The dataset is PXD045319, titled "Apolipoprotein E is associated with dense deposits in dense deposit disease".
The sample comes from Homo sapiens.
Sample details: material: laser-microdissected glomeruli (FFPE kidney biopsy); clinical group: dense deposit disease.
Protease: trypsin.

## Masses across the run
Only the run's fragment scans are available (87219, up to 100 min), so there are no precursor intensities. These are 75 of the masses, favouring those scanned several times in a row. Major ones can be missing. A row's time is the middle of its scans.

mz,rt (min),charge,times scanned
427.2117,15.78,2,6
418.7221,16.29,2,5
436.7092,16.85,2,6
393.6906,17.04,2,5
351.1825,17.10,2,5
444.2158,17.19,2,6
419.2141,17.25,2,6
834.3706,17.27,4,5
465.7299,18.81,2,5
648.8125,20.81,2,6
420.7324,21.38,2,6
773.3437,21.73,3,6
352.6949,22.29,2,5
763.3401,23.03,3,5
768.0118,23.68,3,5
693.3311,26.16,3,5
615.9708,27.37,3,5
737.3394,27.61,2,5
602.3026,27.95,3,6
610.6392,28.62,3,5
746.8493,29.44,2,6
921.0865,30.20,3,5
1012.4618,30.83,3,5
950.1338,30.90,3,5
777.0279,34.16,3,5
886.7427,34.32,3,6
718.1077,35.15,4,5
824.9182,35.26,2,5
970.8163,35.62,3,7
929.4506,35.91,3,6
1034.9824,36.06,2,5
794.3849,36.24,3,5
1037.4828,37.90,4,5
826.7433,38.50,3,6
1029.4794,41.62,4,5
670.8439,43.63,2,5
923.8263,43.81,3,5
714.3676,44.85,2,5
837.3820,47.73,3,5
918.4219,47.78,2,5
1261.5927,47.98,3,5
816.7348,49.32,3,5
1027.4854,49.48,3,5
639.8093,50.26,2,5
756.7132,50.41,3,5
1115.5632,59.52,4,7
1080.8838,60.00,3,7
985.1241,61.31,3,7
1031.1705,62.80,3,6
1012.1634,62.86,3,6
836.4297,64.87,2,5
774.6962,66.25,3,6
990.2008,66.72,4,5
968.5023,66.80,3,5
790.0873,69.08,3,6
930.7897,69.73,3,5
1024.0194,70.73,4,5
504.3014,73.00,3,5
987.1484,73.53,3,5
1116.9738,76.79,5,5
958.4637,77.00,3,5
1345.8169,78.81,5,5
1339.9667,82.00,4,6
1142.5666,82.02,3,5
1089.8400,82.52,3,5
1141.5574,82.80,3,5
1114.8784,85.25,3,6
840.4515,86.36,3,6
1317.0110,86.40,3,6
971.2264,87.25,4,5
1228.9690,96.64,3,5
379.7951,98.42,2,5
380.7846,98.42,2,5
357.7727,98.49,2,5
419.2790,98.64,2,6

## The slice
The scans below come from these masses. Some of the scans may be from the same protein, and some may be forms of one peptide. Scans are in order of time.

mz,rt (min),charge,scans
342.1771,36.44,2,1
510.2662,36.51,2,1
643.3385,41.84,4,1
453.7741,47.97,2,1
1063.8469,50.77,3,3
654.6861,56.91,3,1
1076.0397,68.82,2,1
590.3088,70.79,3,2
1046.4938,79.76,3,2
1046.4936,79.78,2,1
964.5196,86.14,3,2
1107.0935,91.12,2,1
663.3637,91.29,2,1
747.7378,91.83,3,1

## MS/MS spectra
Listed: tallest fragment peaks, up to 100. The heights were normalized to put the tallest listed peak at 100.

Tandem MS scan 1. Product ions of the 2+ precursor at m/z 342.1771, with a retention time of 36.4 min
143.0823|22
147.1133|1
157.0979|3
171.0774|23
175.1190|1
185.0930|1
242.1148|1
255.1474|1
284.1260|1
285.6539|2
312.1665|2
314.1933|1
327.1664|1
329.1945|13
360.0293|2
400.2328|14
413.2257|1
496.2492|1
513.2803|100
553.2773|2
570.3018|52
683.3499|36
Interpretation: [Acetyl]-AGPGSPR (0.90) or [Acetyl]-AGPSGPR (0.05)
Two adjacent residues could be the other way round.
Labelled peaks for the leading candidate:
175.1190 → y1
513.2803 → y5
570.3018 → y6
285.6539 → y6^2+
171.0774 → b2
255.1474 → y2-NH3
496.2492 → y5-NH3
553.2773 → y6-NH3
143.0823 → a2
683.3499 → precursor
157.0979 → int. SP-CO
185.0930 → int. SP
242.1148 → int. PGS

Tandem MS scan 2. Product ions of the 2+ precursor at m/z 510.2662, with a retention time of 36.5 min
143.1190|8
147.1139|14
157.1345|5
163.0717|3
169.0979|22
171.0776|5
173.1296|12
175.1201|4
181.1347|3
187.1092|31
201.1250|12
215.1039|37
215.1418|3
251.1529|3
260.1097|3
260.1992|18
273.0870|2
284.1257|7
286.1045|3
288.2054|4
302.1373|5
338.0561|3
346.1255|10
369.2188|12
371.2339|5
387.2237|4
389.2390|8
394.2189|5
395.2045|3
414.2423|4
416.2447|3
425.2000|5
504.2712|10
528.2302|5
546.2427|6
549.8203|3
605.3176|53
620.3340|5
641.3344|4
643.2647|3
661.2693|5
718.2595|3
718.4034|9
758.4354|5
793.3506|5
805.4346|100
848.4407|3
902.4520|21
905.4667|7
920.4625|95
Interpretation: VDSLTDEIK (0.99)
Labelled peaks:
147.1139 → y1
260.1992 → y2
389.2390 → y3
504.2712 → y4
605.3176 → y5
718.4034 → y6
805.4346 → y7
920.4625 → y8
215.1039 → b2
302.1373 → b3
371.2339 → y3-H2O
394.2189 → y7-H2O^2+
902.4520 → y8-H2O
284.1257 → b3-H2O
187.1092 → a2
173.1296 → int. SL-CO
201.1250 → int. SL
215.1418 → int. LT
346.1255 → int. TDE

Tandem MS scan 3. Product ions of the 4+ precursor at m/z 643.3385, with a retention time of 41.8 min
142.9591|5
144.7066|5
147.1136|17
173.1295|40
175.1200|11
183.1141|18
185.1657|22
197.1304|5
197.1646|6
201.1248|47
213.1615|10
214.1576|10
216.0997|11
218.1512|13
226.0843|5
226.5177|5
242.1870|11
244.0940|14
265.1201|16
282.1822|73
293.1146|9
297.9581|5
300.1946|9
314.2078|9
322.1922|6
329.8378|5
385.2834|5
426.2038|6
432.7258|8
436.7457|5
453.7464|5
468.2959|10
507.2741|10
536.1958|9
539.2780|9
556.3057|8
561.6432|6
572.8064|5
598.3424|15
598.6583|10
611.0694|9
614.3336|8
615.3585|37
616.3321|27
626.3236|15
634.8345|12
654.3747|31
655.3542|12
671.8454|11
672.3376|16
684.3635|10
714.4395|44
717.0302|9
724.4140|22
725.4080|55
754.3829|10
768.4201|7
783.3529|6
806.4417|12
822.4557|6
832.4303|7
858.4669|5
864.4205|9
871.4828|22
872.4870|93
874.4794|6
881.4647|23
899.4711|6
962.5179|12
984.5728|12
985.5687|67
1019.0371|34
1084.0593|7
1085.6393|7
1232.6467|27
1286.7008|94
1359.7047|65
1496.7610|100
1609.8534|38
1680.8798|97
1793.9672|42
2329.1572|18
Interpretation: LKYENELALHQSVESDVNGLRR (0.99)
Labelled peaks:
175.1200 → y1
714.4395 → y6
572.8064 → y10^2+
616.3321 → y11^2+
1359.7047 → y12
1496.7610 → y13
1609.8534 → y14
1680.8798 → y15
1793.9672 → y16
598.6583 → y16^3+
1019.0371 → y18^2+
2329.1572 → y20
242.1870 → b2
598.3424 → y5-NH3
899.4711 → y8-NH3
671.8454 → y12-NH3^2+
832.4303 → y15-NH3^2+

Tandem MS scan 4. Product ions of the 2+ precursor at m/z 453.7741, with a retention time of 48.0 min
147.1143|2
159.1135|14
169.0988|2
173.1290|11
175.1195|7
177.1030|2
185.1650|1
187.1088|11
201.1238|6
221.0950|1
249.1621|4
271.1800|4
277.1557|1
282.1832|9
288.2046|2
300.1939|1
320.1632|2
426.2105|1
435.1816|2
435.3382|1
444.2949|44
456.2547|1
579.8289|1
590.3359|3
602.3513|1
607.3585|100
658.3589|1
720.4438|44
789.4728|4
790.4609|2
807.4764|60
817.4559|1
Interpretation: VSIYGVIR (0.99)
Labelled peaks:
175.1195 → y1
288.2046 → y2
444.2949 → y4
607.3585 → y5
720.4438 → y6
807.4764 → y7
187.1088 → b2
300.1939 → b3
271.1800 → y2-NH3
590.3359 → y5-NH3
789.4728 → y7-H2O
169.0988 → b2-H2O
282.1832 → b3-H2O
159.1135 → a2
173.1290 → int. SI-CO
201.1238 → int. SI
221.0950 → int. YG
249.1621 → int. IY-CO
277.1557 → int. IY
320.1632 → int. YGV

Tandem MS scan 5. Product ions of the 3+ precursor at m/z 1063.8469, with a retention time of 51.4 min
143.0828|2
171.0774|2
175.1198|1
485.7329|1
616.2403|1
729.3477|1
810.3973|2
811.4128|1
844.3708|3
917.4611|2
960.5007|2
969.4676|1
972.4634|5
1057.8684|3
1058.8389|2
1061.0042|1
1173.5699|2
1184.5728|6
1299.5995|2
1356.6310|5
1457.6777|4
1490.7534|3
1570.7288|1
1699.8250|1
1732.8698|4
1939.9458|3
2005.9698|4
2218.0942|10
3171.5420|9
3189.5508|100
Interpretation: RPSC[Carbamidomethyl]DIDKPPPNIELTGN[Deamidated]GYNELTGQFR (0.90)
Labelled peaks:
175.1198 → y1
1184.5728 → y10
1299.5995 → y11
1356.6310 → y12
1457.6777 → y13
1570.7288 → y14
1699.8250 → y15
1061.0042 → y19^2+
2218.0942 → y20
1173.5699 → y21^2+
616.2403 → b5
729.3477 → b6
844.3708 → b7
972.4634 → b8
1490.7534 → b13
810.3973 → b14^2+
1732.8698 → b15
917.4611 → b16^2+
2005.9698 → b18
3189.5508 → precursor

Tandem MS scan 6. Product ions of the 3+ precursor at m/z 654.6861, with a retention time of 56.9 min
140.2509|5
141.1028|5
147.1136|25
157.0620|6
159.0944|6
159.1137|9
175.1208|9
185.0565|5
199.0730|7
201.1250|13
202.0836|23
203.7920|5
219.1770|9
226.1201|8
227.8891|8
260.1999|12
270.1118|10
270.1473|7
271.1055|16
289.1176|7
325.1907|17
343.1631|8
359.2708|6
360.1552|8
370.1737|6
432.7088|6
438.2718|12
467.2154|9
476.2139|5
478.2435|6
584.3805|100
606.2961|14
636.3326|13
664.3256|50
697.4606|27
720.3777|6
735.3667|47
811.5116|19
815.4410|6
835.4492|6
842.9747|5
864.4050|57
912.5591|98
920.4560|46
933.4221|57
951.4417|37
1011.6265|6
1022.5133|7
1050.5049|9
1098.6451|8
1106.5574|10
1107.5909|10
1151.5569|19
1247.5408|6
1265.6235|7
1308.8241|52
Interpretation: RYSAWAESVTNLPQVIK (0.99)
Labelled peaks:
147.1136 → y1
260.1999 → y2
359.2708 → y3
584.3805 → y5
697.4606 → y6
811.5116 → y7
912.5591 → y8
1011.6265 → y9
1098.6451 → y10
478.2435 → b4
664.3256 → b5
735.3667 → b6
864.4050 → b7
432.7088 → b7^2+
951.4417 → b8
476.2139 → b8^2+
1050.5049 → b9
1151.5569 → b10
933.4221 → b8-H2O
467.2154 → b8-H2O^2+
636.3326 → a5
1022.5133 → a9
201.1250 → int. VT
226.1201 → int. PQ
325.1907 → int. NLP
438.2718 → int. LPQV
159.0944 → imm(W)

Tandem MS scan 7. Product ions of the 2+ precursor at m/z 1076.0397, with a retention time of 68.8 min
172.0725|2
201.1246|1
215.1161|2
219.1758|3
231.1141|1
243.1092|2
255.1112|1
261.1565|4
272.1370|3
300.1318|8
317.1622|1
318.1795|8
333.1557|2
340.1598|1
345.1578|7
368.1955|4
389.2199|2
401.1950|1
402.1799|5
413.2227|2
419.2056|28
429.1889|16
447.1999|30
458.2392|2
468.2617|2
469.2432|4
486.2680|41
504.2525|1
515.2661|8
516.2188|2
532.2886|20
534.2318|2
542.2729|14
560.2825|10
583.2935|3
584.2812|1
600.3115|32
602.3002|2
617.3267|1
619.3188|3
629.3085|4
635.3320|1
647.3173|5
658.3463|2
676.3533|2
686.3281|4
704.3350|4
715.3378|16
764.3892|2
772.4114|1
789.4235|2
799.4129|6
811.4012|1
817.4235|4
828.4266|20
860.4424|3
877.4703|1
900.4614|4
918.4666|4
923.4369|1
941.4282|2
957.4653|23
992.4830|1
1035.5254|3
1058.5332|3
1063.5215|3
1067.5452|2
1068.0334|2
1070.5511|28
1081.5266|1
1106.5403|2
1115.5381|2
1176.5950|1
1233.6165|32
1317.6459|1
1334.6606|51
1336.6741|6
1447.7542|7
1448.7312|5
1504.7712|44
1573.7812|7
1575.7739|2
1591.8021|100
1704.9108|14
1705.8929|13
Interpretation: no confident match

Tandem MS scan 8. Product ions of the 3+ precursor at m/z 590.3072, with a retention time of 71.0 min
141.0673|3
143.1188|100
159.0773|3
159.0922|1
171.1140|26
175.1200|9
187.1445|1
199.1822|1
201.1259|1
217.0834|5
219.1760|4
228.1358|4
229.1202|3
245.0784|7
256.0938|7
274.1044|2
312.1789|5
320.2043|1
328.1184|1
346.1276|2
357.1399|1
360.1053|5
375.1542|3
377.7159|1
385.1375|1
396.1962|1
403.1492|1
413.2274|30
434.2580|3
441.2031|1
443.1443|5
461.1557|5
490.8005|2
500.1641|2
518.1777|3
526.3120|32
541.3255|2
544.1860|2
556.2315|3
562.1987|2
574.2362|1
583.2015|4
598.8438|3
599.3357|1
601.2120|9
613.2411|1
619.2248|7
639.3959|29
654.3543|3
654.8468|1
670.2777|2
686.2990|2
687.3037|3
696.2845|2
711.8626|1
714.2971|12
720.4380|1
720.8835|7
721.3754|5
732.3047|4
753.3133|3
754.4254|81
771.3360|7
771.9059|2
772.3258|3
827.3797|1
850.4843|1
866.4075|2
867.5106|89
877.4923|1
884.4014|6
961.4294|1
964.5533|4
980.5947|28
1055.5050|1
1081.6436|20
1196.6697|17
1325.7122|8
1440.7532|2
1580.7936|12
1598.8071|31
Interpretation: GLGTDEDTIIDIITHR (0.99)
Labelled peaks:
175.1200 → y1
312.1789 → y2
413.2274 → y3
526.3120 → y4
639.3959 → y5
320.2043 → y5^2+
754.4254 → y6
377.7159 → y6^2+
867.5106 → y7
434.2580 → y7^2+
980.5947 → y8
490.8005 → y8^2+
1081.6436 → y9
541.3255 → y9^2+
1196.6697 → y10
598.8438 → y10^2+
1325.7122 → y11
1440.7532 → y12
1598.8071 → y14
171.1140 → b2
228.1358 → b3
850.4843 → y7-NH3
654.3543 → y11-H2O^2+
654.8468 → y11-NH3^2+
711.8626 → y12-H2O^2+
1580.7936 → y14-H2O
670.2777 → b7-H2O
884.4014 → b9-H2O
143.1188 → a2
141.0673 → int. GT-H2O
159.0773 → int. GT
201.1259 → int. ID-CO
217.0834 → int. TD
229.1202 → int. ID
245.0784 → int. DE
256.0938 → int. GTD-H2O
274.1044 → int. GTD
328.1184 → int. TDE-H2O
346.1276 → int. TDE
360.1053 → int. DED
403.1492 → int. GTDE
461.1557 → int. TDED

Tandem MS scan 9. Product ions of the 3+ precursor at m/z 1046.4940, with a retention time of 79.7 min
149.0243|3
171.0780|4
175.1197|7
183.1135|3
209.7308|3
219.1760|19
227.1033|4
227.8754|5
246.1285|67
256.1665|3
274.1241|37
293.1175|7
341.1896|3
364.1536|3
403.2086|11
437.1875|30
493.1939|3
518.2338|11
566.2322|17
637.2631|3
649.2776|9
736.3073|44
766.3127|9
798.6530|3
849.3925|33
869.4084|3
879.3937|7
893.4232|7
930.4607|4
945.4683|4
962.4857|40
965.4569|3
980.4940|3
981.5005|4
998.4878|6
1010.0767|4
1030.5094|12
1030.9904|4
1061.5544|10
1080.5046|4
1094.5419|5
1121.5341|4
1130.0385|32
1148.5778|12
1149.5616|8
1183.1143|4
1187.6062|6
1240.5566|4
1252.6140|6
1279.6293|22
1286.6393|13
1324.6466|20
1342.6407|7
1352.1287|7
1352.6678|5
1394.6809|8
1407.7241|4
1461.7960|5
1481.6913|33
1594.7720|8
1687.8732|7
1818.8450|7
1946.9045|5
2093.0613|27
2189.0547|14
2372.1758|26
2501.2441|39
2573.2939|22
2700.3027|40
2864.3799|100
Interpretation: C[Carbamidomethyl]LYEGE[Methyl]ITQIQSHISDTSIVLSMDNNR (0.65) or C[Carbamidomethyl]LYE[Methyl]GEITQIQSHISDTSIVLSMDNNR (0.15)
Same sequence; the site is what is uncertain.
Labelled peaks for the leading candidate:
175.1197 → y1
403.2086 → y3
518.2338 → y4
649.2776 → y5
736.3073 → y6
849.3925 → y7
1061.5544 → y9
1148.5778 → y10
2372.1758 → y21
1286.6393 → y23^2+
2864.3799 → y25
274.1241 → b2
437.1875 → b3
566.2322 → b4
766.3127 → b6
879.3937 → b7
930.4607 → y8-H2O
1121.5341 → y20-NH3^2+
1342.6407 → y24-NH3^2+
246.1285 → a2
493.1939 → int. YEGE[Methyl]

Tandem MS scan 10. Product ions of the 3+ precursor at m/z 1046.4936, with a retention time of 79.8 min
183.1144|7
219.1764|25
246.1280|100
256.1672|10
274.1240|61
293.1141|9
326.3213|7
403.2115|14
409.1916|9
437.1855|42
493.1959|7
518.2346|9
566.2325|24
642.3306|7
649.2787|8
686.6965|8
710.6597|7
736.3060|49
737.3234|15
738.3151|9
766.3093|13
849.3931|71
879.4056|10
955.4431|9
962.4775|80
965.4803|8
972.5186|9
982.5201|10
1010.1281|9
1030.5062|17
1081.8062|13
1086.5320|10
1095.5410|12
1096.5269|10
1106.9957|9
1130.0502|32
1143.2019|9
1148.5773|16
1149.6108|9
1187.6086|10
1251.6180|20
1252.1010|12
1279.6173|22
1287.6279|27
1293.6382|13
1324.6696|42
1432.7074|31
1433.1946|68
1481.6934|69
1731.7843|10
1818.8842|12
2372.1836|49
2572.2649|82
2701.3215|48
Interpretation: C[Carbamidomethyl]LYEGE[Methyl]ITQIQSHISDTSIVLSMDNNR (0.30) or C[Carbamidomethyl]LYE[Methyl]GEITQIQSHISDTSIVLSMDNNR (0.10)
Same sequence; the site is what is uncertain.
Labelled peaks for the leading candidate:
403.2115 → y3
518.2346 → y4
649.2787 → y5
736.3060 → y6
849.3931 → y7
1148.5773 → y10
1130.0502 → y20^2+
2372.1836 → y21
2572.2649 → y23
2701.3215 → y24
1432.7074 → y25^2+
274.1240 → b2
437.1855 → b3
566.2325 → b4
766.3093 → b6
879.4056 → b7
1095.5410 → b19^2+
1086.5320 → b19-H2O^2+
246.1280 → a2
409.1916 → a3
738.3151 → a6
293.1141 → int. YE
493.1959 → int. YEGE[Methyl]

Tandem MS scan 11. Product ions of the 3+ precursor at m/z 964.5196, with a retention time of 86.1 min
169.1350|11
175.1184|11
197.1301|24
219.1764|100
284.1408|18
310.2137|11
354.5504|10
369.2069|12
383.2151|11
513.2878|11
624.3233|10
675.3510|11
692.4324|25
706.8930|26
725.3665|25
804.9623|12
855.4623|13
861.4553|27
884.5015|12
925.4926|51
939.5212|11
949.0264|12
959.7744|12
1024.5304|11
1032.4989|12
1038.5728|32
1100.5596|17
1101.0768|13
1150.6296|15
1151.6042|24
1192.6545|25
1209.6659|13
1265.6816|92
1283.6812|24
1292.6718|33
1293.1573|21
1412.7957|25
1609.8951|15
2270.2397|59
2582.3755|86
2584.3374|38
Interpretation: VPIPWVSGTSASTPVFGGILSLINEH[Carbamidomethyl]R (0.40)
Labelled peaks:
175.1184 → y1
725.3665 → y5
925.4926 → y7
1038.5728 → y8
1265.6816 → y11
706.8930 → y12^2+
804.9623 → y14^2+
855.4623 → y15^2+
1100.5596 → y21^2+
2582.3755 → y24
861.4553 → y24^3+
197.1301 → b2
310.2137 → b3
1024.5304 → b10
1283.6812 → b13
169.1350 → a2
284.1408 → int. PW

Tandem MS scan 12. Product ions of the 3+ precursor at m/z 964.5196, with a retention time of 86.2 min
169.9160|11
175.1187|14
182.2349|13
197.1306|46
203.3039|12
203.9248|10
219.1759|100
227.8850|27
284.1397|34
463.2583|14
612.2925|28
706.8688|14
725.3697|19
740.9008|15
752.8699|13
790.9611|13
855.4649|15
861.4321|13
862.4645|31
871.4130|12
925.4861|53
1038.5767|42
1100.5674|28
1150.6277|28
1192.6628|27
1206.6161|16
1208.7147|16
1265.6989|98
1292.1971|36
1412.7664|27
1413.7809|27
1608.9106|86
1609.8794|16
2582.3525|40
Interpretation: VPIPWVSGTSASTPVFGGILSLINEH[Carbamidomethyl]R (0.35)
Labelled peaks:
175.1187 → y1
612.2925 → y4
725.3697 → y5
925.4861 → y7
1038.5767 → y8
1265.6989 → y11
1412.7664 → y12
1608.9106 → y14
855.4649 → y15^2+
1100.5674 → y21^2+
2582.3525 → y24
197.1306 → b2
284.1397 → int. PW
1413.7809 → y12 isotope

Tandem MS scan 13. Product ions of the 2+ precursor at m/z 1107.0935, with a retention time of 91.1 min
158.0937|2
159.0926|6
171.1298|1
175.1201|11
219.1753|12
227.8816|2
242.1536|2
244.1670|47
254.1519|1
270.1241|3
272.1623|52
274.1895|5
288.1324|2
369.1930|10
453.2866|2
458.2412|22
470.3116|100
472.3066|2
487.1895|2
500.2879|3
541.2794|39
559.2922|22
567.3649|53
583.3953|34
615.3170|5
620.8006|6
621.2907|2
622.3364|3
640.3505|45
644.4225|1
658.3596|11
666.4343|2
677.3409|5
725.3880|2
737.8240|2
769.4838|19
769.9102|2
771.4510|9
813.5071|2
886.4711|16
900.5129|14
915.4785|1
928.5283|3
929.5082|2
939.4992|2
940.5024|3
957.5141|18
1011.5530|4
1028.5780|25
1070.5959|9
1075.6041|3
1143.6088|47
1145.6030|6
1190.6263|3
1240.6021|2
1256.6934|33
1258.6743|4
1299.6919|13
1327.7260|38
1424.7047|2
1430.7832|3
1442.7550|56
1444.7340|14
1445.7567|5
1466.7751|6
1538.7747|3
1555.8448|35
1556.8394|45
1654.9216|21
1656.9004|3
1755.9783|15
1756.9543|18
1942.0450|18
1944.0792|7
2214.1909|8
Interpretation: [Carbamidomethyl]-TLWTVLDAIDQMWLPVVR (0.60)
Labelled peaks:
175.1201 → y1
274.1895 → y2
470.3116 → y4
583.3953 → y5
769.4838 → y6
900.5129 → y7
1028.5780 → y8
1143.6088 → y9
1256.6934 → y10
1327.7260 → y11
1442.7550 → y12
1555.8448 → y13
1654.9216 → y14
1755.9783 → y15
1942.0450 → y16
272.1623 → b2
458.2412 → b3
559.2922 → b4
658.3596 → b5
771.4510 → b6
886.4711 → b7
957.5141 → b8
1070.5959 → b9
1444.7340 → b12
158.0937 → y1-NH3
453.2866 → y4-NH3
1011.5530 → y8-NH3
769.9102 → y13-NH3^2+
254.1519 → b2-H2O
541.2794 → b4-H2O
640.3505 → b5-H2O
939.4992 → b8-H2O
244.1670 → a2
500.2879 → int. LWTV
159.0926 → imm(W)
1556.8394 → y13 isotope

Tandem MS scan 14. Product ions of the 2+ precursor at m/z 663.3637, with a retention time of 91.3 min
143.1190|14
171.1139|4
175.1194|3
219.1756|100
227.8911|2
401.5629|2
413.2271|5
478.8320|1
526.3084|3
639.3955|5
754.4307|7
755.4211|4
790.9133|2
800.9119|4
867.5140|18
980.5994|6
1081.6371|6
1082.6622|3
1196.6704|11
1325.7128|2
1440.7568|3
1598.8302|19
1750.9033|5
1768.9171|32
Against scan 8, the neutral mass is about 443.19 Da lighter. The peaks in common include scan 8's y3, y4, y5, y6, y7, y8, y9 and y10.
Interpretation: EDTIIDIITHR (0.90)
Labelled peaks:
175.1194 → y1
413.2271 → y3
526.3084 → y4
639.3955 → y5
754.4307 → y6
867.5140 → y7
980.5994 → y8
1081.6371 → y9
1196.6704 → y10
1325.7128 → precursor

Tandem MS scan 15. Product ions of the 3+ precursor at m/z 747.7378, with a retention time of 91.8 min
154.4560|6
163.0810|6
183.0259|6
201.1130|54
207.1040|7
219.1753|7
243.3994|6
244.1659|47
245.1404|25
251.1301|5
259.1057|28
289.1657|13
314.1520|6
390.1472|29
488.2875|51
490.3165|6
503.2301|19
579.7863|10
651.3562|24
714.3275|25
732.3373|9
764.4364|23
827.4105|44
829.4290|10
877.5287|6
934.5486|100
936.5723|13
Interpretation: [Carbamidomethyl]-SNMIQTIFTTIGLLYPFPK (0.70)
Labelled peaks:
244.1659 → y2
488.2875 → y4
651.3562 → y5
764.4364 → y6
877.5287 → y7
934.5486 → y8
259.1057 → b2
390.1472 → b3
503.2301 → b4
732.3373 → b6
714.3275 → b6-H2O
827.4105 → b7-H2O

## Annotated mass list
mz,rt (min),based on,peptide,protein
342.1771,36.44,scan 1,[Acetyl]-AGPGSPR,CACNA2D3 (or a close relative)
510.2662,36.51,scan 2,VDSLTDEIK,"KRT72 (or a close relative), a contaminant"
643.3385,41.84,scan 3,LKYENELALHQSVESDVNGLRR,-
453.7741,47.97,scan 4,VSIYGVIR,TNC
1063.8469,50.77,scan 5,RPSC[Carbamidomethyl]DIDKPPPNIELTGN[Deamidated]GYNELTGQFR,C7
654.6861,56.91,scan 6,RYSAWAESVTNLPQVIK,C7
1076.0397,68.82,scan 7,unassigned,-
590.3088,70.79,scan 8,GLGTDEDTIIDIITHR,ANXA6
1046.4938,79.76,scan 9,C[Carbamidomethyl]LYEGE[Methyl]ITQIQSHISDTSIVLSMDNNR (uncertain),"KRT72 (or a close relative), a contaminant, if the peptide is right"
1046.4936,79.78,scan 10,C[Carbamidomethyl]LYEGE[Methyl]ITQIQSHISDTSIVLSMDNNR (only a guess),"KRT72 (or a close relative), a contaminant, if the peptide is right"
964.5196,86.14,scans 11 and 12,VPIPWVSGTSASTPVFGGILSLINEH[Carbamidomethyl]R (only a guess),"TPP1, if the peptide is right"
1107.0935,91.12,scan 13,[Carbamidomethyl]-TLWTVLDAIDQMWLPVVR (uncertain),"PGAM1 (or a close relative), if the peptide is right"
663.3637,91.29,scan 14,EDTIIDIITHR,ANXA6
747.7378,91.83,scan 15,[Carbamidomethyl]-SNMIQTIFTTIGLLYPFPK (uncertain),"TNC, if the peptide is right"

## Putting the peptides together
- Scans 5 and 6: 2 peptides of Complement component C7 (C7, P10643). These scans cover residues 125-152 and 402-418 of its 843 residues.
- Scans 8 and 14: 2 peptides of Annexin A6 (ANXA6, P08133). These scans cover residues 378-393 of its 673 residues.